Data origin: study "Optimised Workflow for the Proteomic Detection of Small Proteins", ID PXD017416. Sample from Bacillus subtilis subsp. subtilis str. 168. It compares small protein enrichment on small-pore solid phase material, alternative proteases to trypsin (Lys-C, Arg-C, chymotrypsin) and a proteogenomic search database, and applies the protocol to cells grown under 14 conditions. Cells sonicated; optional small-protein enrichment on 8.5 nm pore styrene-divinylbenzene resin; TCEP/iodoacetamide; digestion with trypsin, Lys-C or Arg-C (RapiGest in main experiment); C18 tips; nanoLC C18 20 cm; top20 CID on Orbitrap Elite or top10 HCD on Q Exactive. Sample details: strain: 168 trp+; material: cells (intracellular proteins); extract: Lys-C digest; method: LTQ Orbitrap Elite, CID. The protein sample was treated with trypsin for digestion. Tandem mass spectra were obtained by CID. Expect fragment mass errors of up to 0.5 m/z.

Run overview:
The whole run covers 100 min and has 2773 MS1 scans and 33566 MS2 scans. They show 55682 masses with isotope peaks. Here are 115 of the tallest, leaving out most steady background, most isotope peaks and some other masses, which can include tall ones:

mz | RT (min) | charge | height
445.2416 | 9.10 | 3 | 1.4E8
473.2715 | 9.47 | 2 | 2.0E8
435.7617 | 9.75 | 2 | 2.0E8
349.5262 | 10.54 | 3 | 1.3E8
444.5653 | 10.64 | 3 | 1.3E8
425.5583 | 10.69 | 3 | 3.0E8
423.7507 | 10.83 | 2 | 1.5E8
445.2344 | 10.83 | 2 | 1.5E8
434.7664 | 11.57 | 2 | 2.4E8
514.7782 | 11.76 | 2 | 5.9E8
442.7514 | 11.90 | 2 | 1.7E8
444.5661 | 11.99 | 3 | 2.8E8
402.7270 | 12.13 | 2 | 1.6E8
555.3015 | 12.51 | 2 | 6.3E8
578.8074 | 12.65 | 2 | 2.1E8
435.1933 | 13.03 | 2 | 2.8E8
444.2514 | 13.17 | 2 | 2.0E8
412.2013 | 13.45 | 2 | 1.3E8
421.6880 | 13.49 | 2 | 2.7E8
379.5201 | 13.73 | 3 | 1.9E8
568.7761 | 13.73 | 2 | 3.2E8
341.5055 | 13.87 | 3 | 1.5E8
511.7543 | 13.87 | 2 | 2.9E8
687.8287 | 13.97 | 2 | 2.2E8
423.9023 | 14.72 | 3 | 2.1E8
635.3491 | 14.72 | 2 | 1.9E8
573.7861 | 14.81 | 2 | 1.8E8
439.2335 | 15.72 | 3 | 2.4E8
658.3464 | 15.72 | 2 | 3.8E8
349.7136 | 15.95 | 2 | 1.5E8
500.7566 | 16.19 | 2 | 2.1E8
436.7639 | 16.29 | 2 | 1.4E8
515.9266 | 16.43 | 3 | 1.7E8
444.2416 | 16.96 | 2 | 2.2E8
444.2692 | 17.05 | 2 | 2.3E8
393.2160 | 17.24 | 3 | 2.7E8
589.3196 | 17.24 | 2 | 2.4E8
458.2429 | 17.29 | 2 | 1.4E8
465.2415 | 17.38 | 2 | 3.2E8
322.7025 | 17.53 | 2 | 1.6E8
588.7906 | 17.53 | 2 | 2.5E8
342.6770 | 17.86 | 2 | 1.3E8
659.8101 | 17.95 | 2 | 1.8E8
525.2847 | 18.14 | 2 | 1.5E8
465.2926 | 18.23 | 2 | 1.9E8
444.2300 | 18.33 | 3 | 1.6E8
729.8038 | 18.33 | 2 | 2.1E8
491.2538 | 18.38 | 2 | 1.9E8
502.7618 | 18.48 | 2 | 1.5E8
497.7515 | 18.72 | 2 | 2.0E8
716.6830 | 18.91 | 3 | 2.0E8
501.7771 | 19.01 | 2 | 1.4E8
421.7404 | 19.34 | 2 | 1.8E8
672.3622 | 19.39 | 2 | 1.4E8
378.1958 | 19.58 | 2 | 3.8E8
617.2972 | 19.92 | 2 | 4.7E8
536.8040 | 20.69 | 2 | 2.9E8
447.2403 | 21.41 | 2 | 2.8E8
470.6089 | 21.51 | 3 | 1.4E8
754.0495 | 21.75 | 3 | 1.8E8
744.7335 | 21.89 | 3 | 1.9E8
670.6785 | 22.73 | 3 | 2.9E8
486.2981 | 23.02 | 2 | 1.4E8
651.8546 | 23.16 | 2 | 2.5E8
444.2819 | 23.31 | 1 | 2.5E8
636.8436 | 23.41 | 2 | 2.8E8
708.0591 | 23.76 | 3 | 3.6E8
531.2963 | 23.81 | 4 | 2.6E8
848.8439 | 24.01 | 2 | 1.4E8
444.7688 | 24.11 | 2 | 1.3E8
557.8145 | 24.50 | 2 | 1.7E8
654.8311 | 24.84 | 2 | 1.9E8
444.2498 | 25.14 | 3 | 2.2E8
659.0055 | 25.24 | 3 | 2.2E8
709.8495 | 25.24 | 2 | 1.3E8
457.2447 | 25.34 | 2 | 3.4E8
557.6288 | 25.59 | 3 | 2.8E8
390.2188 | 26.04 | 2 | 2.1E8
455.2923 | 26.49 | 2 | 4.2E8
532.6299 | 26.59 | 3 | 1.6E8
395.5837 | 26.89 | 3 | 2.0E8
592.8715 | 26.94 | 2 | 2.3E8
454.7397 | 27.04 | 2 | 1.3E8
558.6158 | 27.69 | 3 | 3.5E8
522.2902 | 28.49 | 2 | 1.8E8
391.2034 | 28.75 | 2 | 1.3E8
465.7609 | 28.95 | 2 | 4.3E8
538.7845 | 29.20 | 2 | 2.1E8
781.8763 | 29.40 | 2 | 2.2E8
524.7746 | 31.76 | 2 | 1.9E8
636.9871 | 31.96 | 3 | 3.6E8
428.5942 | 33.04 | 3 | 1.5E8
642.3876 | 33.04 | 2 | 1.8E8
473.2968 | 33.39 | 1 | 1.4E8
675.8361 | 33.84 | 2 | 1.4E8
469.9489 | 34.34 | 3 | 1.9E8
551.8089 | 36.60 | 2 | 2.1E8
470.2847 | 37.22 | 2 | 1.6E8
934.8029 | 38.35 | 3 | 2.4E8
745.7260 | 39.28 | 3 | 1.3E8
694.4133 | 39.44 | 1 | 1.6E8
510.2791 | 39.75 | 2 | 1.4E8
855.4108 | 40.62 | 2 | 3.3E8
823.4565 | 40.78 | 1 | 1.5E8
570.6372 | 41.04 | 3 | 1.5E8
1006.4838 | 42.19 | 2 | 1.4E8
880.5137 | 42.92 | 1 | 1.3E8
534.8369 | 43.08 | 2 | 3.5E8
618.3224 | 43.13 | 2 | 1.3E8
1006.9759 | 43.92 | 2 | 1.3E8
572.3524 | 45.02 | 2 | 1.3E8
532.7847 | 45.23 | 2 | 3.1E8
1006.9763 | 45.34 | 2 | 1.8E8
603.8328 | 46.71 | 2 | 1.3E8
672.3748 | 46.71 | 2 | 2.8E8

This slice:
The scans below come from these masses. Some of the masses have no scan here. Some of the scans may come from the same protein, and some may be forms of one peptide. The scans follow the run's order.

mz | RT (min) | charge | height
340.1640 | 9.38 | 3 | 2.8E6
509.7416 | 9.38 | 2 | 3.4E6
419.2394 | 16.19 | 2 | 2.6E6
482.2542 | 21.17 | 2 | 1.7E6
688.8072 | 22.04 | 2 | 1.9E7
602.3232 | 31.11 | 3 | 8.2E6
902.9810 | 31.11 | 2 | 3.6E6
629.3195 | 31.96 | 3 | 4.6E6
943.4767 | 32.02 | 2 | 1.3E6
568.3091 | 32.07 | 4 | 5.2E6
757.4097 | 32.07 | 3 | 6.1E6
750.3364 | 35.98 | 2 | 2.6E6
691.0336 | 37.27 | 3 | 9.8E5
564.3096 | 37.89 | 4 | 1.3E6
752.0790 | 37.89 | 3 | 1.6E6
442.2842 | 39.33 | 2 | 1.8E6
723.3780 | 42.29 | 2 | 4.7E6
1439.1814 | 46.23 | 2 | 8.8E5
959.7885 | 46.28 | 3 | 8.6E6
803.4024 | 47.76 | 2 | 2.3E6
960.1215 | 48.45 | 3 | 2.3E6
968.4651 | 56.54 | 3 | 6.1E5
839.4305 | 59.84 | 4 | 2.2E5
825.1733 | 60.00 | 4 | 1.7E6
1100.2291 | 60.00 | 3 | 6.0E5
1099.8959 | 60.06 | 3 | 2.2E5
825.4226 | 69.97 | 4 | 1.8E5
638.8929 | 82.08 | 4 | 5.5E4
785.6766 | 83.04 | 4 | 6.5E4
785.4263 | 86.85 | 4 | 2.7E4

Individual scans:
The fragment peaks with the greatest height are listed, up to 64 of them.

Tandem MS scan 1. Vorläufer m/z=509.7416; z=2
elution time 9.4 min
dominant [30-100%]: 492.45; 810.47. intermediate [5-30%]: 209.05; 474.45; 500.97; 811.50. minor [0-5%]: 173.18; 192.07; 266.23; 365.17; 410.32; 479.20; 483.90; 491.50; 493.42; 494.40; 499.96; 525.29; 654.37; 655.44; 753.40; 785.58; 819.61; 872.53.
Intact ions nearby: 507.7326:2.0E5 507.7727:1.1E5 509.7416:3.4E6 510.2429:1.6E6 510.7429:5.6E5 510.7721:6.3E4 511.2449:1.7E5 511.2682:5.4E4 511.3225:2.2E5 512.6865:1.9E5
Interpretation: AHGVC(+57.02)PYSK
Conf.: near certain
Protein: Organic hydroperoxide resistance protein OhrA (ohrA, O34762)
Assigned peaks:
192.07	b2-17
209.05	b2
266.23	b3
474.45	y8^2
500.97	prec-18^2
525.29	b5
654.37	y5
655.44	y5 M+1
753.40	y6
810.47	y7
811.50	y7 M+1
872.53	b8

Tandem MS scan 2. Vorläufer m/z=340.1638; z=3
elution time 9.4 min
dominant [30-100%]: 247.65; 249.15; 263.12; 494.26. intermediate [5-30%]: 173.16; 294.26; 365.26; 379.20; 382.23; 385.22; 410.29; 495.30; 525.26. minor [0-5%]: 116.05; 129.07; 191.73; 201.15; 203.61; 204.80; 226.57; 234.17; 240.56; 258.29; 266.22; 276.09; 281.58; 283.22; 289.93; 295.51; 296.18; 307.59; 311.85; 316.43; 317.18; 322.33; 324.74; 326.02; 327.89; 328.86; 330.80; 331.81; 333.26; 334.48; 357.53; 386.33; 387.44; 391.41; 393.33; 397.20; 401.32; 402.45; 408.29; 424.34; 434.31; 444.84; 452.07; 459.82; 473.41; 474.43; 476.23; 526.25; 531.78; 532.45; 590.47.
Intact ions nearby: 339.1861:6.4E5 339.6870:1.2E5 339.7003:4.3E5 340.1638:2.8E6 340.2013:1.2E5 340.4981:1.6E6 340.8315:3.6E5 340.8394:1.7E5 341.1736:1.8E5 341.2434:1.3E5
Interpretation: AHGVC(+57.02)PYSK
Conf.: near certain
Protein: Organic hydroperoxide resistance protein OhrA (ohrA, O34762)
Assigned peaks:
129.07	y1-18
234.17	y2
247.65	y4^2
263.12	b5^2
266.22	b3
311.85	b6^2
365.26	b4
379.20	y3-18
393.33	b7^2
397.20	y3
494.26	y4
495.30	y4 M+1
525.26	b5
526.25	b5 M+1

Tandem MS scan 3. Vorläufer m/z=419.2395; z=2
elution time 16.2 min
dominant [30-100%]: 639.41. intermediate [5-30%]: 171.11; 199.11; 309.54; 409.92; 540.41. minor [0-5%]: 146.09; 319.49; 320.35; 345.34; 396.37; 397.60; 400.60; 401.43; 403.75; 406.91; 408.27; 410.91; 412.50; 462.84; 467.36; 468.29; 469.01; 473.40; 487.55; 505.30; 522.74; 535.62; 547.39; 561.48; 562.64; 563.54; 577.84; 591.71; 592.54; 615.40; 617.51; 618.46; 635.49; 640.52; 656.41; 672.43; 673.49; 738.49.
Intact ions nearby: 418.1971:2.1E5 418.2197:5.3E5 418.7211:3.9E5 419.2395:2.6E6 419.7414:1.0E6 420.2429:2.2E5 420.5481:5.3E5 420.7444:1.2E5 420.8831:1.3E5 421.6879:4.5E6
Interpretation: VVVETYK
Conf.: very likely
Protein: Small ribosomal subunit protein uS17 (rpsQ, P12874)
Assigned peaks:
171.11	a2
199.11	b2
409.92	prec-18^2
540.41	y4
639.41	y5
640.52	y5 M+1
673.49	b6-18
738.49	y6

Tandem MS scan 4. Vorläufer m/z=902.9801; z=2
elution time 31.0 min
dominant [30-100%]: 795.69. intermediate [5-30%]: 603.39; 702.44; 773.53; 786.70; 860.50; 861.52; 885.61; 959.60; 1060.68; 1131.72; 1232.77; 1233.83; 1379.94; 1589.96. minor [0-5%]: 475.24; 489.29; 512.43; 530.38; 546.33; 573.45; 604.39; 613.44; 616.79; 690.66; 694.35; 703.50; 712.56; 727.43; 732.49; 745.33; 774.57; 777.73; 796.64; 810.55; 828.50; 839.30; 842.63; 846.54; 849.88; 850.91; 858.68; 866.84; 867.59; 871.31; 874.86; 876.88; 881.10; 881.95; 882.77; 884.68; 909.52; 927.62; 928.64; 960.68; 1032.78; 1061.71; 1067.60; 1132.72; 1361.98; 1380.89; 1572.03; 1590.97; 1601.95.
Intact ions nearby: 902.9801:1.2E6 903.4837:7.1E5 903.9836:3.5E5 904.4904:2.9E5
Interpretation: SQPLFTATVSAVGGREGK
Conf.: near certain
Protein: Organic hydroperoxide resistance protein OhrA (ohrA, O34762)
Assigned peaks:
546.33	y5
573.45	b5
603.39	y6
604.39	y6 M+1
690.66	y14^2
702.44	y7
703.50	y7 M+1
727.43	b7-18
773.53	y8
774.57	y8 M+1
786.70	y16-18^2
795.69	y16^2
828.50	b8-18
846.54	b8
860.50	y9
861.52	y9 M+1
927.62	b9-18
959.60	y10
960.68	y10 M+1
1060.68	y11
1061.71	y11 M+1
1131.72	y12
1132.72	y12 M+1
1232.77	y13
1233.83	y13 M+1
1379.94	y14
1380.89	y14 M+1
1589.96	y16
1590.97	y16 M+1
1601.95	b16

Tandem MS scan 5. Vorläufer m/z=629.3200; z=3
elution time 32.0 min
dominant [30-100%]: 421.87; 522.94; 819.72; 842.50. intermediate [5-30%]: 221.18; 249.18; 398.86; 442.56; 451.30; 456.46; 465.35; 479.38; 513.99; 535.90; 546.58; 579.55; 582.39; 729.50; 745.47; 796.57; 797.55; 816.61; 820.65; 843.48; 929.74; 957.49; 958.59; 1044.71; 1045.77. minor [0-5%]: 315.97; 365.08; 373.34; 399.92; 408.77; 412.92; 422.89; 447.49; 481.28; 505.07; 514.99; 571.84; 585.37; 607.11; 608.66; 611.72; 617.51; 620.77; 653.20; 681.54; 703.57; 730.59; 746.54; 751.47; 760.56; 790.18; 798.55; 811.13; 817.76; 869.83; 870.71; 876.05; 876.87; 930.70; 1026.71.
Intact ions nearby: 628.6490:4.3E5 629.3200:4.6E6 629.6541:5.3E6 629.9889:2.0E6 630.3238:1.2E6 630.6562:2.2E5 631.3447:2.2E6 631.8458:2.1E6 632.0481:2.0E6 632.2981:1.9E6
Interpretation: FTPRGGISIDPYTNYGK
Conf.: near certain
Protein: NADPH-dependent 7-cyano-7-deazaguanine reductase (queF, O31678)
Assigned peaks:
221.18	a2
249.18	b2
408.77	b8^2
421.87	y7^2
456.46	b9-18^2
465.35	b9^2
479.38	y8^2
481.28	y4
513.99	b10-18^2
522.94	b10^2
535.90	y9^2
579.55	y10^2
582.39	y5
703.57	b13^2
729.50	b7
730.59	b7 M+1
745.47	y6
746.54	y6 M+1
760.56	b14^2
816.61	b8
817.76	b8 M+1
819.72	y15^2
842.50	y7
843.48	y7 M+1
929.74	b9
930.70	b9 M+1
957.49	y8
958.59	y8 M+1
1044.71	b10
1045.77	b10 M+1

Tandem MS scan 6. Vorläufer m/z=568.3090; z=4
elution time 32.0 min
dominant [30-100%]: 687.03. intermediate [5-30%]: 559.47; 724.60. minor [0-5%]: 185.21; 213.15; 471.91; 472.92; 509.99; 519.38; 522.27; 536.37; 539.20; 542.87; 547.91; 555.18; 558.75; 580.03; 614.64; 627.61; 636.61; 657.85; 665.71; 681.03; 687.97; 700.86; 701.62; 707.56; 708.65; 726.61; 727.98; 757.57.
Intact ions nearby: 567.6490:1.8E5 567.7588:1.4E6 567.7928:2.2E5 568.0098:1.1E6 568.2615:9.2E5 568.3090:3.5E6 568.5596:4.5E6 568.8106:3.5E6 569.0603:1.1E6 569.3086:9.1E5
Interpretation: VISSDRVLELDVAM(+15.99)PGTPRAK
Conf.: near certain
Protein: Organic hydroperoxide resistance protein OhrA (ohrA, O34762)
Assigned peaks:
185.21	a2
213.15	b2
472.92	y9^2
657.85	y18^3
687.03	y19^3
700.86	y13^2
724.60	y20^3

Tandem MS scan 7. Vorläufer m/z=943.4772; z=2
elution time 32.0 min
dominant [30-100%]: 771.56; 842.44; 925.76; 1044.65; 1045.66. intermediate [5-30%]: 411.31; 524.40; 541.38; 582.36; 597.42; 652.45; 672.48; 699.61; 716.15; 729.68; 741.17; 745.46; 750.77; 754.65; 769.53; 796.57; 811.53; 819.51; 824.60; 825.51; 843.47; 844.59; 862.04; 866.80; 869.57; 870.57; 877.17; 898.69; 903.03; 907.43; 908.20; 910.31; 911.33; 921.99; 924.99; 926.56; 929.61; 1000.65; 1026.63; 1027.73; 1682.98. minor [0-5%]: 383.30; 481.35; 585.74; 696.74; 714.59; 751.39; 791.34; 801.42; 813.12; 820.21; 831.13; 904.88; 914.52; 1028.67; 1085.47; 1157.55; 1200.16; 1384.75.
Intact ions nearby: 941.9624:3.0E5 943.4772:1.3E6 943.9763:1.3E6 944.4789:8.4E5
The same neutral mass as scan 5, in a different charge state and at about the same time. Recurring here: scan 5's b7, b9, b10, y4, y5, y6, y7 and y15^2.
Interpretation: FTPRGGISIDPYTNYGK
Conf.: near certain
Protein: NADPH-dependent 7-cyano-7-deazaguanine reductase (queF, O31678)
Assigned peaks:
481.35	y4
541.38	b5-18
582.36	y5
729.68	b7
745.46	y6
819.51	y15^2
824.60	y7-18
825.51	y7-17
842.44	y7
843.47	y7 M+1
929.61	b9
1026.63	b10-18
1044.65	b10
1045.66	b10 M+1
1157.55	y10
1384.75	y13
1682.98	b15

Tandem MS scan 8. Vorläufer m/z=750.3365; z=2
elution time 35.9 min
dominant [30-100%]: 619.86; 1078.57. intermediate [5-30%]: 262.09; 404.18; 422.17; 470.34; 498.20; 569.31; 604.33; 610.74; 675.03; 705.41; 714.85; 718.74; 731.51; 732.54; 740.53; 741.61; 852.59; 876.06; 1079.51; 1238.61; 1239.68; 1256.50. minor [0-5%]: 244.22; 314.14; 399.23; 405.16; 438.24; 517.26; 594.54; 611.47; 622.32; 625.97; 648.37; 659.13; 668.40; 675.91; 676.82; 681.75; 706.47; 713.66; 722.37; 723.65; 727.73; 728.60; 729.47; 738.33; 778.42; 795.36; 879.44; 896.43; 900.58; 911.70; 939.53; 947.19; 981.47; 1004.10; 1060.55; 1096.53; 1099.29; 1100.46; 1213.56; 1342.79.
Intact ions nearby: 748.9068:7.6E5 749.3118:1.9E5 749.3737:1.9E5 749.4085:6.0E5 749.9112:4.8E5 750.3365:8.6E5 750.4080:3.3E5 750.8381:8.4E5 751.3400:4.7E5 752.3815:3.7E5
Interpretation: FNC(+57.02)PEFTSLC(+57.02)PK
Conf.: near certain
Protein: NADPH-dependent 7-cyano-7-deazaguanine reductase (queF, O31678)
Assigned peaks:
262.09	b2
404.18	y3 or b3-18
422.17	b3
517.26	y4
604.33	y5
619.86	y10^2
648.37	b5
676.82	y11^2
705.41	y6
706.47	y6 M+1
795.36	b6
852.59	y7
879.44	b7-17
896.43	b7
981.47	y8
1060.55	y9-18
1078.57	y9
1096.53	b9
1238.61	y10
1239.68	y10 M+1
1256.50	b10

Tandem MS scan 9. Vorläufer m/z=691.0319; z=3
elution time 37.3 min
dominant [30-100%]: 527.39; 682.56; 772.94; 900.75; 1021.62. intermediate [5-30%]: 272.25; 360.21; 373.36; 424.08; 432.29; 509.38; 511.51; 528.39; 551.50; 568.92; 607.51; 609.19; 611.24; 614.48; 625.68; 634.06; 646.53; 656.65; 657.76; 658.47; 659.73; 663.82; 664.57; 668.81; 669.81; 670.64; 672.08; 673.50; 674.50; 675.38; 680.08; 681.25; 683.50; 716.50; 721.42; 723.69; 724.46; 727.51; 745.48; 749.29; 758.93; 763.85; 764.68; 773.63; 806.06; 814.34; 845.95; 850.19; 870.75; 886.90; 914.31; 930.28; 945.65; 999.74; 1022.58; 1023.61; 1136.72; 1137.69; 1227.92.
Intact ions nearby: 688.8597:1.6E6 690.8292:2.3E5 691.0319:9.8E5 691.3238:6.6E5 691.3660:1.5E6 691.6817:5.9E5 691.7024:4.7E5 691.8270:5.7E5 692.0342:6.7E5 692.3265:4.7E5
Interpretation: VISSDRVLELDVAM(+15.99)PGTPR
Conf.: near certain
Protein: Organic hydroperoxide resistance protein OhrA (ohrA, O34762)
Assigned peaks:
373.36	y3
509.38	y5-18
527.39	y5
528.39	y5 M+1
614.48	b11^2
658.47	b6
663.82	b12^2
727.51	y7-18
745.48	y7
772.94	b14^2
850.19	b16^2
870.75	b8
900.75	b17^2
930.28	y17^2
999.74	b9
1227.92	b11

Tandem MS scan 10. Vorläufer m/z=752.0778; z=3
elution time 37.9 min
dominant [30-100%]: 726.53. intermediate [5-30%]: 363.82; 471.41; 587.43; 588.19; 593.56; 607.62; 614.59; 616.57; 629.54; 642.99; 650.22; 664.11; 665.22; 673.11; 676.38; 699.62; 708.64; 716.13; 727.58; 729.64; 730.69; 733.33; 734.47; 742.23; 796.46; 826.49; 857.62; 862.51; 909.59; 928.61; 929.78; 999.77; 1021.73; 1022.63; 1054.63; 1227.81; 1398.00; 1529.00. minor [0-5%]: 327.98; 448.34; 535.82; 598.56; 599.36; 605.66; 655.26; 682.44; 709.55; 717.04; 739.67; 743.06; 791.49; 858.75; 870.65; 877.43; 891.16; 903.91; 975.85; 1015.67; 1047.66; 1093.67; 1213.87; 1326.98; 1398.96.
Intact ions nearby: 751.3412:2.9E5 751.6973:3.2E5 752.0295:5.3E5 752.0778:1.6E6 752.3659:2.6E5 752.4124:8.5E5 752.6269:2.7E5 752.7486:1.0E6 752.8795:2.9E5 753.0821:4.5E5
Compared with scan 9, the neutral mass is about 183.14 Da heavier. Shared peaks include that scan's b8, b9, b11, b11^2 and b12^2. Shifted by that mass, divided by the ion's charge: scan 9's y7 to 928.61 (y9 here), y17^2 to 1021.73 (y19^2 here).
Interpretation: VISSDRVLELDVAMPGTPRAK
Conf.: near certain
Protein: Organic hydroperoxide resistance protein OhrA (ohrA, O34762)
Assigned peaks:
363.82	y7^2
471.41	y4
614.59	b11^2
629.54	y6
664.11	b12^2
699.62	b13^2
708.64	y7-18
726.53	y7
727.58	y7 M+1
729.64	a7
857.62	y8
858.75	y8 M+1
870.65	b8
928.61	y9
929.78	y9 M+1
999.77	b9
1021.73	y19^2
1054.63	b20^2
1227.81	b11
1326.98	b12
1398.00	b13
1398.96	b13 M+1
1529.00	b14

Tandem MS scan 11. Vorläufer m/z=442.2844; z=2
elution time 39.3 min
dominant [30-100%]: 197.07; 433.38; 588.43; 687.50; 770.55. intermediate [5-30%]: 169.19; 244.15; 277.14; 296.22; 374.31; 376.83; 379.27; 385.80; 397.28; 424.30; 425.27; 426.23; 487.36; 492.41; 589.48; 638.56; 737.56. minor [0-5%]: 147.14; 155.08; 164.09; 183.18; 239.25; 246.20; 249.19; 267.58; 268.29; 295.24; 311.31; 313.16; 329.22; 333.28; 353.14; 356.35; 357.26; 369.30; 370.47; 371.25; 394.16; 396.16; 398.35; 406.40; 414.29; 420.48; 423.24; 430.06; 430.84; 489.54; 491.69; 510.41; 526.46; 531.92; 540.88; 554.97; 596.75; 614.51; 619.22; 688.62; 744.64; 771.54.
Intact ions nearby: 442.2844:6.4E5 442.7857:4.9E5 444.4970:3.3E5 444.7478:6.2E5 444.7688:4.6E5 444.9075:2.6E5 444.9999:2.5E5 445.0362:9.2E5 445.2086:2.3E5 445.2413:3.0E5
Interpretation: (+26.02)-LGVTLQVK
Conf.: toss-up
Protein: Organic hydroperoxide resistance protein OhrA (ohrA, O34762), if the peptide is right
Assigned peaks:
147.14	y1
169.19	a2
197.07	b2
246.20	y2
268.29	a3
296.22	b3
357.26	y3-17
369.30	a4
374.31	y3
379.27	b4-18
397.28	b4
398.35	b4 M+1
433.38	prec-18^2
487.36	y4
492.41	b5-18
588.43	y5
589.48	y5 M+1
638.56	b6
687.50	y6
688.62	y6 M+1
737.56	b7
744.64	y7

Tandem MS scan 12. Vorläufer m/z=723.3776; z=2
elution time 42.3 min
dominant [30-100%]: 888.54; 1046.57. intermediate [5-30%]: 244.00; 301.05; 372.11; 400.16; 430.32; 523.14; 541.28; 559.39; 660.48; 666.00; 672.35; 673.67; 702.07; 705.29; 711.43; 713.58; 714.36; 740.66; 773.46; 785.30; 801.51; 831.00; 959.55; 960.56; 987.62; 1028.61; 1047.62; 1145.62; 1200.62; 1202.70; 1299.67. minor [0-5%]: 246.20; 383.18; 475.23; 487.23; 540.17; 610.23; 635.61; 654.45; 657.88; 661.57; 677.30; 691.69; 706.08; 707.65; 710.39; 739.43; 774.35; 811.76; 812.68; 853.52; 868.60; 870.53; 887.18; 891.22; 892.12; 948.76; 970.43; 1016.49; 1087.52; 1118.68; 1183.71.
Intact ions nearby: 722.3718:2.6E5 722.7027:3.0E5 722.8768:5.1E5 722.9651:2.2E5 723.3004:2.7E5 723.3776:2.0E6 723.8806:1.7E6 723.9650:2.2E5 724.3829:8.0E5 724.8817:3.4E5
Interpretation: (+57.02)-GEGVSASELEALVK
Conf.: toss-up
Alternatives: GE(+57.02)GVSASELEALVK - long shot
Protein: Organic hydroperoxide resistance protein OhrA (ohrA, O34762)
Assigned peaks under the best match:
244.00	b2
246.20	y2
301.05	b3
372.11	a4
400.16	b4
430.32	y4
487.23	b5
540.17	b6-18
559.39	y5
654.45	y6-18
672.35	y6
714.36	prec-18^2
774.35	b8
801.51	y7
870.53	y8-18
888.54	y8
959.55	y9
960.56	y9 M+1
1016.49	b10
1028.61	y10-18
1046.57	y10
1047.62	y10 M+1
1087.52	b11
1145.62	y11
1200.62	b12
1202.70	y12
1299.67	b13

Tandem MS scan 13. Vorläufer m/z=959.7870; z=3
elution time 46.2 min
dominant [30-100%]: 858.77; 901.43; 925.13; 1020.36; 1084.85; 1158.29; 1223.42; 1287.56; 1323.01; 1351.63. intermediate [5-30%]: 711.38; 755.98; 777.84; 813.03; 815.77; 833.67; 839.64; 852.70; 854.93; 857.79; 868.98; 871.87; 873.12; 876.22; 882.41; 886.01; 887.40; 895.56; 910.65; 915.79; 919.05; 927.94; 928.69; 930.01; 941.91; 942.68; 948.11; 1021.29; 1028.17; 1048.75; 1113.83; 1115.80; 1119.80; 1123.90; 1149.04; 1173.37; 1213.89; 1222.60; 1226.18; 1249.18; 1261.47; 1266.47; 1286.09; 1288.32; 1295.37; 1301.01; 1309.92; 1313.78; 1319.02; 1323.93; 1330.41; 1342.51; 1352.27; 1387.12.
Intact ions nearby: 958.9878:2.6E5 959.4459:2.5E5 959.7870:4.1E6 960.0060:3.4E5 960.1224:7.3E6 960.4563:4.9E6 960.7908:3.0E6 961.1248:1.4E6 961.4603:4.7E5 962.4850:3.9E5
Interpretation: IQDAVLNEYHRLGDTEALEFEEAGAS
Conf.: near certain
Protein: Putative septation protein SpoVG (spoVG, P28015)
Assigned peaks:
813.03	b14^2
858.77	b22^3
882.41	b23^3
901.43	b24^3
919.05	b16-18^2 or b25-18^3
925.13	b25^3
927.94	b16^2
1020.36	b18^2
1084.85	b19^2
1119.80	y20^2
1158.29	b20^2
1222.60	b21^2
1287.56	b22^2
1319.02	y24^2
1323.01	b23^2
1351.63	b24^2
1387.12	b25^2

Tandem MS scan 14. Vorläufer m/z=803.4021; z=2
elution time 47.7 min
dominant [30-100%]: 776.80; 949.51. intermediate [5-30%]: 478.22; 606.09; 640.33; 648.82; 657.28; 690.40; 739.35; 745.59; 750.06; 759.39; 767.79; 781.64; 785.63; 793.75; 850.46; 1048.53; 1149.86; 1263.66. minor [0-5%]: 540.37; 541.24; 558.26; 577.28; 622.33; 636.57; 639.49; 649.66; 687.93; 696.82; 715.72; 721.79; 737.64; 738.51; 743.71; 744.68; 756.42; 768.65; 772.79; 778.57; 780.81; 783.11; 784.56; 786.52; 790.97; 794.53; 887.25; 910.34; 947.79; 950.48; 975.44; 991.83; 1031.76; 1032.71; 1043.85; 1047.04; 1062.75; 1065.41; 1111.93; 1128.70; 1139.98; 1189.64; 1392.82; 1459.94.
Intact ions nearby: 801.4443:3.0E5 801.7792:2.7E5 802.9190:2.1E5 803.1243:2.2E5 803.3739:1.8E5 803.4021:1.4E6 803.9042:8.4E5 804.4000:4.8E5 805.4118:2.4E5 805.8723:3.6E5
Interpretation: VNENTVVC(+57.02)IVEAMK
Conf.: near certain
Protein: Biotin carboxyl carrier protein of acetyl-CoA carboxylase (accB, P49786)
Assigned peaks:
478.22	y4
558.26	b5
577.28	y5
640.33	b6-17
657.28	b6
690.40	y6
696.82	y12^2
739.35	b7-17
756.42	b7
850.46	y7
949.51	y8
950.48	y8 M+1
1048.53	y9
1128.70	b10
1263.66	y11

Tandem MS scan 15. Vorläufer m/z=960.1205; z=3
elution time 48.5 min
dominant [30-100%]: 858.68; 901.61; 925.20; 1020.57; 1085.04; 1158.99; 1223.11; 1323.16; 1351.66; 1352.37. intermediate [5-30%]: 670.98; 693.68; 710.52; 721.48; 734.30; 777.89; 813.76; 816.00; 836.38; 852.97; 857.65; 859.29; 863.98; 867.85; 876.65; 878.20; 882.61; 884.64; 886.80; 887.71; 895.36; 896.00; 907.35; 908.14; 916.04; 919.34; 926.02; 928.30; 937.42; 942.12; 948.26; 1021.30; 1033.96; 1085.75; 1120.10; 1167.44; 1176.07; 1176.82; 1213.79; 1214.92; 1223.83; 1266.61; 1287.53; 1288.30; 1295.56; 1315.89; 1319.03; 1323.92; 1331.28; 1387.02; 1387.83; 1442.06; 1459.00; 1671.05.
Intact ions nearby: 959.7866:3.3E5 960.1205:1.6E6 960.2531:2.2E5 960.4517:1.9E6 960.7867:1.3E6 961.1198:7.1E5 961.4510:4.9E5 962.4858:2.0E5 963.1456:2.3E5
Compared with scan 13, this peptide measures about 1.00 Da heavier. The peaks in common include scan 13's b23^2, b23^3, b24^2, b24^3, b25^2, b25^3, y20^2 and y24^2.
Interpretation: IQDAVLN(+0.98)EYHRLGDTEALEFEEAGAS
Conf.: likely
Alternatives: IQ(+0.98)DAVLNEYHRLGDTEALEFEEAGAS - long shot
Protein: Putative septation protein SpoVG (spoVG, P28015)
Assigned peaks under the best match:
670.98	b11^2
710.52	y7
813.76	b14^2
816.00	b21^3
863.98	b15^2
882.61	b23^3
884.64	b8
901.61	b24^3
925.20	b25^3
928.30	b16^2
1020.57	b18^2
1085.04	b19^2
1120.10	y20^2
1158.99	b20^2
1176.82	y21^2
1223.11	b21^2
1287.53	b22^2
1319.03	y24^2
1323.16	b23^2
1351.66	b24^2
1387.02	b25^2

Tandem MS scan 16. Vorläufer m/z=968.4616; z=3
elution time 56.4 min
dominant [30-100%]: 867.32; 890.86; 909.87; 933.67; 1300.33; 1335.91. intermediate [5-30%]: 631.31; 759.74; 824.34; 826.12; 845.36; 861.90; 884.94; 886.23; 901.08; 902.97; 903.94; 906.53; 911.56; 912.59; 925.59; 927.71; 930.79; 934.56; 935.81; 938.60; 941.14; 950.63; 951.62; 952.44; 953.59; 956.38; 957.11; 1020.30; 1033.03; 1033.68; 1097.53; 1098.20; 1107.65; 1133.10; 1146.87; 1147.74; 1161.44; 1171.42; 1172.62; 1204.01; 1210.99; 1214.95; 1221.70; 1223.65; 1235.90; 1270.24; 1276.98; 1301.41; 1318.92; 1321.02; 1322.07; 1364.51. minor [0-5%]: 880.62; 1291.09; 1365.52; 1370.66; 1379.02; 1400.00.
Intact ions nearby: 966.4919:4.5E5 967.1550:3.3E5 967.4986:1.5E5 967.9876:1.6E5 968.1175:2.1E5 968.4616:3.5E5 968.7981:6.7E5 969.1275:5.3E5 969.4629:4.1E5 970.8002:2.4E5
Against scan 13, this peptide measures about 26.02 Da heavier. Shared peaks include scan 13's y24^2. Moved by the same mass, divided by the ion's charge: that scan's b14^2 to 826.12, b16^2 to 941.14, b18^2 to 1033.03, b19^2 to 1097.53, b20^2 to 1171.42.
Interpretation: (+26.02)-IQDAVLNEYHRLGDTEALEFEEAGAS
Conf.: likely
Protein: Putative septation protein SpoVG (spoVG, P28015), if the peptide is right
Assigned peaks:
826.12	b14^2
867.32	b22^3
890.86	b23^3
909.87	b24^3
933.67	b25^3
941.14	b16^2
1033.03	b18^2
1097.53	b19^2
1171.42	b20^2
1235.90	b21^2
1300.33	b22^2
1318.92	y24^2
1335.91	b23^2
1364.51	b24^2

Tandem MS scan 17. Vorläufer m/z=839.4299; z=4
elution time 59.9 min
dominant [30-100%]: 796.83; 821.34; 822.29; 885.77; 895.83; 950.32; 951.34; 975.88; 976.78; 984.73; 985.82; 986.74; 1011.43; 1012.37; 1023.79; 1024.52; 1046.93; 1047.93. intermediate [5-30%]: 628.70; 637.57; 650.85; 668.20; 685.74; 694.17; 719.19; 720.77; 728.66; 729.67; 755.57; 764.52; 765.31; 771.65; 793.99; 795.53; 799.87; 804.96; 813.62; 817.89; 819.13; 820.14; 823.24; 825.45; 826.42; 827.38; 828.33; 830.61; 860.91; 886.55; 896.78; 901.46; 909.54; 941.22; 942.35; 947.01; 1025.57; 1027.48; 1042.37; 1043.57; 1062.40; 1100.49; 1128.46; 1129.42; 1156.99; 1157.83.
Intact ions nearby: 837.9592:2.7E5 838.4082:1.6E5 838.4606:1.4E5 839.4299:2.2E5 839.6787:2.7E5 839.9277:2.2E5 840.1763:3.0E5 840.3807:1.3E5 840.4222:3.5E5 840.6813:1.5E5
Interpretation: ATNPEQLFAAGYAAC(+57.02)FDSALQLVARTE(+57.02)RVK
Conf.: toss-up
Protein: Organic hydroperoxide resistance protein OhrA (ohrA, O34762), if the peptide is right
Assigned peaks:
895.83	y15^2
901.46	b8
975.88	y16^2
1011.43	y17^2
1023.79	y27^3
1043.57	b10
1046.93	y18^2
1100.49	b11

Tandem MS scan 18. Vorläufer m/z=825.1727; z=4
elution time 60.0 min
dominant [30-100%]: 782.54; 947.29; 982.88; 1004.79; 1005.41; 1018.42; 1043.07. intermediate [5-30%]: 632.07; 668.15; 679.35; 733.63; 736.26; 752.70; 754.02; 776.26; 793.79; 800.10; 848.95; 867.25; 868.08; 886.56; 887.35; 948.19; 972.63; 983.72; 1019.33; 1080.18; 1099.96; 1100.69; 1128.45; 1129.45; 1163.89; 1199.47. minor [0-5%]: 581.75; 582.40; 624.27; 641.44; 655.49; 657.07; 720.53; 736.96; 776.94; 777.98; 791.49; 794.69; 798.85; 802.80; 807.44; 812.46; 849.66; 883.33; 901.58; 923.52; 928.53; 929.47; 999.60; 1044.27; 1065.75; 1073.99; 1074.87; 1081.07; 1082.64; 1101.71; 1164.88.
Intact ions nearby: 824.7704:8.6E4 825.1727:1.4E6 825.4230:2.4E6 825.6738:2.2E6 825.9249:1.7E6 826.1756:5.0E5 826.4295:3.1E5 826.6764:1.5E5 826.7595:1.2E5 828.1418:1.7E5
Interpretation: ATNPEQLFAAGYAAC(+57.02)FDSALQLVARTERVK
Conf.: near certain
Protein: Organic hydroperoxide resistance protein OhrA (ohrA, O34762)
Assigned peaks:
632.07	y5
754.02	b7
867.25	y15^2
886.56	y24^3
947.29	y16^2
982.88	y17^2
1018.42	y18^2
1043.07	b10
1128.45	y20^2
1163.89	y21^2
1199.47	y10

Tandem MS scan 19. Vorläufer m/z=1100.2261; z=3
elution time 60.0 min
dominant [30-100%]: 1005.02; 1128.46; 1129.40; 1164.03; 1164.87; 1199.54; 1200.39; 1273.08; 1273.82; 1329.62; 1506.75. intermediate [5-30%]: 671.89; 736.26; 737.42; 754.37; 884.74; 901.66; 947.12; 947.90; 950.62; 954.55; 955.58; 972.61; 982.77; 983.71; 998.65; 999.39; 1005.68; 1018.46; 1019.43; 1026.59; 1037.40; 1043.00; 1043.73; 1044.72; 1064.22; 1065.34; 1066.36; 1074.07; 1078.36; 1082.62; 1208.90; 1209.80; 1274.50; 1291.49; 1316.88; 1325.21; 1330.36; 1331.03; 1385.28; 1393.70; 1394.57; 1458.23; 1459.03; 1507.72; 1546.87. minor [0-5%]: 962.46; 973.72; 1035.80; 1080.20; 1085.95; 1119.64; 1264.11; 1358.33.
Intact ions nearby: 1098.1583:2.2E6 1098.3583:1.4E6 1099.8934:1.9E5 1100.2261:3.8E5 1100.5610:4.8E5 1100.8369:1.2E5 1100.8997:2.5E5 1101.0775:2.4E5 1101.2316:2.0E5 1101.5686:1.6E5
Compared with scan 18, the neutral mass is about 0.99 Da heavier. The peaks in common include that scan's b7, y17^2, y20^2 and y21^2.
Interpretation: ATNPEQLFAAGYAAC(+57.02)FDSALQ(+0.98)LVARTERVK
Conf.: likely
Protein: Organic hydroperoxide resistance protein OhrA (ohrA, O34762), if the peptide is right
Assigned peaks:
736.26	b7-18 or y13^2
754.37	b7
954.55	b9-18
955.58	b9-17
972.61	b9 or y26^3
982.77	y17^2
1005.02	y27^3
1018.46	y18^2 or b28^3
1026.59	b10-17
1043.00	y28^3
1043.73	b10
1044.72	b10 M+1
1082.62	b11-18
1128.46	y20^2
1164.03	y21^2
1199.54	y22^2
1273.08	y23^2
1325.21	b25-18^2
1329.62	y24^2
1393.70	y25^2
1458.23	y26^2
1506.75	y27^2

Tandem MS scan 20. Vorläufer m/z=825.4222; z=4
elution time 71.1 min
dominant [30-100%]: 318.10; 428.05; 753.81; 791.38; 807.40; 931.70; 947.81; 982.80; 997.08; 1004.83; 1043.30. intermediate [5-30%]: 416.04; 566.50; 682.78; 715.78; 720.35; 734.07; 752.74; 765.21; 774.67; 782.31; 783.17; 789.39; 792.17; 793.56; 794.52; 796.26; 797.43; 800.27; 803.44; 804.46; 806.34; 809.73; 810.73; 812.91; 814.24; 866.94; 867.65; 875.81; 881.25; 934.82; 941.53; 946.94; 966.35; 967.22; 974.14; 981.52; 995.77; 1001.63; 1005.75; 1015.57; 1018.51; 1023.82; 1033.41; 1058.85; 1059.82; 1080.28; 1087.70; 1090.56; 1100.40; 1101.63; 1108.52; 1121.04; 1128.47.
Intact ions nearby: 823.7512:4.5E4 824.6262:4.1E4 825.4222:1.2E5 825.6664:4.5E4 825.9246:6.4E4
Interpretation: ATNPEQLFAAGYAAC(+57.02)FDSALQLVARTERVK as its M+1 isotope
Conf.: long shot
Protein: Organic hydroperoxide resistance protein OhrA (ohrA, O34762), if the peptide is right
Assigned peaks:
866.94	y15^2
941.53	y8-17
946.94	y16^2
982.80	y17^2
1004.83	y27^3
1018.51	y18^2 or b28^3
1100.40	b11
1128.47	y20^2

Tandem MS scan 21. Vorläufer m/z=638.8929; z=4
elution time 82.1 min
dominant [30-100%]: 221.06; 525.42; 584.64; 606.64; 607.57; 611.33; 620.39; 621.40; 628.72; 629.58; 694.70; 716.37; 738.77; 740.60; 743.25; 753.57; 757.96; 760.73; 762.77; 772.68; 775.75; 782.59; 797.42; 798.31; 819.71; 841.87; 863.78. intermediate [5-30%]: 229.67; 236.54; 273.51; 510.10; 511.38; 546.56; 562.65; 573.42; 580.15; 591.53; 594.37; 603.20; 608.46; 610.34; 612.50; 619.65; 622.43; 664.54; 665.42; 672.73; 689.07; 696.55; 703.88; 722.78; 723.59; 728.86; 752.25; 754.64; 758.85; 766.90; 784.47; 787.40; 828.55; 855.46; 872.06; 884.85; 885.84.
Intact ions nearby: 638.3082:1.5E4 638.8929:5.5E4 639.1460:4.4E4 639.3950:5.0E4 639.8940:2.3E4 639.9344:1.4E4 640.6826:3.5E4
Interpretation: no peptide assigned

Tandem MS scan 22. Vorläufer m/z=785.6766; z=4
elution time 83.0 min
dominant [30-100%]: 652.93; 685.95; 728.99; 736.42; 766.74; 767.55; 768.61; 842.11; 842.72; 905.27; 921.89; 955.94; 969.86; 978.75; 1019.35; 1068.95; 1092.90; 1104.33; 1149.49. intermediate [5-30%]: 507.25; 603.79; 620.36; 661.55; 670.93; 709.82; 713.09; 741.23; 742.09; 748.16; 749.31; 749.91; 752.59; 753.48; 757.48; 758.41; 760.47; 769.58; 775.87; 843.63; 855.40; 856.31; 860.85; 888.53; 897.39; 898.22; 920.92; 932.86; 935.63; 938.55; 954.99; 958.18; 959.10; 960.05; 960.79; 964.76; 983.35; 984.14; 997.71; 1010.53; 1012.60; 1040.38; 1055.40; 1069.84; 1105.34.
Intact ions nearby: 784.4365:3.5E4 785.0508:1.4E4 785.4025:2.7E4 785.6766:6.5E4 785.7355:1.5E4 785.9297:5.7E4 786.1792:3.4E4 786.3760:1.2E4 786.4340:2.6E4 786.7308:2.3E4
Interpretation: ARIGITHFAQSELGDIVFVELPEVGAEIK as its M+1 isotope
Conf.: long shot
Protein: Glycine cleavage system H protein (gcvH, O32174), if the peptide is right
Assigned peaks:
652.93	b18^3
685.95	b19^3
713.09	b13^2
728.99	b20^3
766.74	b21^3
842.11	b23^3
842.72	y8
843.63	y8 M+1
905.27	b17^2
955.94	y9
978.75	b18^2
1092.90	b20^2
1149.49	b21^2

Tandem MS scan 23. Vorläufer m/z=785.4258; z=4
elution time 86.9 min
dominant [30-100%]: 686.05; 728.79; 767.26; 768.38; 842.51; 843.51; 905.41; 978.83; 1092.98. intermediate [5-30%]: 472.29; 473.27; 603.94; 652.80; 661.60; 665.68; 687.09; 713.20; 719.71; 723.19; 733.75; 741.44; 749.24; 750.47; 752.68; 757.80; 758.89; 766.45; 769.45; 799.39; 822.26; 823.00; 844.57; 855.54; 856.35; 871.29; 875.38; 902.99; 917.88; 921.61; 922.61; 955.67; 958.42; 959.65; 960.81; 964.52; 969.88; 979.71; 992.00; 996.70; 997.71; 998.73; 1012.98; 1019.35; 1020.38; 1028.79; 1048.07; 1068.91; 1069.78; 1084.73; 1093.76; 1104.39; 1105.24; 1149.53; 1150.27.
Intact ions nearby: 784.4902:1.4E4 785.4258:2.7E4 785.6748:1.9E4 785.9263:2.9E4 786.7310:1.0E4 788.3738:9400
Interpretation: ARIGITHFAQSELGDIVFVELPEVGAEIK
Conf.: near certain
Protein: Glycine cleavage system H protein (gcvH, O32174)
Assigned peaks:
686.05	b19^3
728.79	b20^3
741.44	b14^2
842.51	y8
843.51	y8 M+1
855.54	b16^2
905.41	b17^2
955.67	y9
978.83	b18^2 or y18^2
1084.73	y10
1092.98	b20^2

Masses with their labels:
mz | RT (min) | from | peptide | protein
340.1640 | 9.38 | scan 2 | AHGVC(+57.02)PYSK | ohrA
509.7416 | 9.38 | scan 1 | AHGVC(+57.02)PYSK | ohrA
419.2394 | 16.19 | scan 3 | VVVETYK | rpsQ
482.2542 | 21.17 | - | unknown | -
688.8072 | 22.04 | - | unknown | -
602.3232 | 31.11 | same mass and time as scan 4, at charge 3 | SQPLFTATVSAVGGREGK | ohrA
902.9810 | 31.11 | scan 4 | SQPLFTATVSAVGGREGK | ohrA
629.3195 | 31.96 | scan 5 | FTPRGGISIDPYTNYGK | queF
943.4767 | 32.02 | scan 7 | FTPRGGISIDPYTNYGK | queF
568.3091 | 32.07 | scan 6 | VISSDRVLELDVAM(+15.99)PGTPRAK | ohrA
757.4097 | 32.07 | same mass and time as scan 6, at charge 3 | VISSDRVLELDVAM(+15.99)PGTPRAK | ohrA
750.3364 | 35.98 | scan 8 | FNC(+57.02)PEFTSLC(+57.02)PK | queF
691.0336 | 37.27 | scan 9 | VISSDRVLELDVAM(+15.99)PGTPR | ohrA
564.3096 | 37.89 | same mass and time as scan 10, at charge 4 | VISSDRVLELDVAMPGTPRAK | ohrA
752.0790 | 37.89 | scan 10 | VISSDRVLELDVAMPGTPRAK | ohrA
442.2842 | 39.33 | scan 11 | (+26.02)-LGVTLQVK (only a guess) | ohrA, if the peptide is right
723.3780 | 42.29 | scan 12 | (+57.02)-GEGVSASELEALVK (site uncertain) | ohrA
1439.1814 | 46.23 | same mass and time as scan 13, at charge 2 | IQDAVLNEYHRLGDTEALEFEEAGAS | spoVG
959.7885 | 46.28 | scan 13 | IQDAVLNEYHRLGDTEALEFEEAGAS | spoVG
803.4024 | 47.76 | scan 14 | VNENTVVC(+57.02)IVEAMK | accB
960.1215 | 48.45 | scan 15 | IQDAVLN(+0.98)EYHRLGDTEALEFEEAGAS (site uncertain) | spoVG
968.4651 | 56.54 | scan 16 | (+26.02)-IQDAVLNEYHRLGDTEALEFEEAGAS (uncertain) | spoVG, if the peptide is right
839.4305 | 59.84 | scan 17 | ATNPEQLFAAGYAAC(+57.02)FDSALQLVARTE(+57.02)RVK (uncertain) | ohrA, if the peptide is right
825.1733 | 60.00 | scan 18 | ATNPEQLFAAGYAAC(+57.02)FDSALQLVARTERVK | ohrA
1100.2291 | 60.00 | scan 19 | ATNPEQLFAAGYAAC(+57.02)FDSALQ(+0.98)LVARTERVK (uncertain) | ohrA, if the peptide is right
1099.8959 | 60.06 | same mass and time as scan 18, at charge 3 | ATNPEQLFAAGYAAC(+57.02)FDSALQLVARTERVK | ohrA
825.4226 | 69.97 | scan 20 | ATNPEQLFAAGYAAC(+57.02)FDSALQLVARTERVK as its M+1 isotope (only a guess) | ohrA, if the peptide is right
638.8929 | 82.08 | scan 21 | unknown | -
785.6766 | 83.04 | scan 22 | ARIGITHFAQSELGDIVFVELPEVGAEIK as its M+1 isotope (only a guess) | gcvH, if the peptide is right
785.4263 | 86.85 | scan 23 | ARIGITHFAQSELGDIVFVELPEVGAEIK | gcvH

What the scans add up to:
- Scans 1, 2, 4, 6, 9, 10, 12 and 18: 6 peptides of Organic hydroperoxide resistance protein OhrA (ohrA, O34762). These scans cover residues 2-40, 45-74, 104-117 and 119-127 of its 141 residues. Scans 11, 17, 19 and 20 may belong here too.
- Scans 5, 7 and 8: 2 peptides of NADPH-dependent 7-cyano-7-deazaguanine reductase (queF, O31678). These scans cover residues 47-58 and 123-139 of its 165 residues.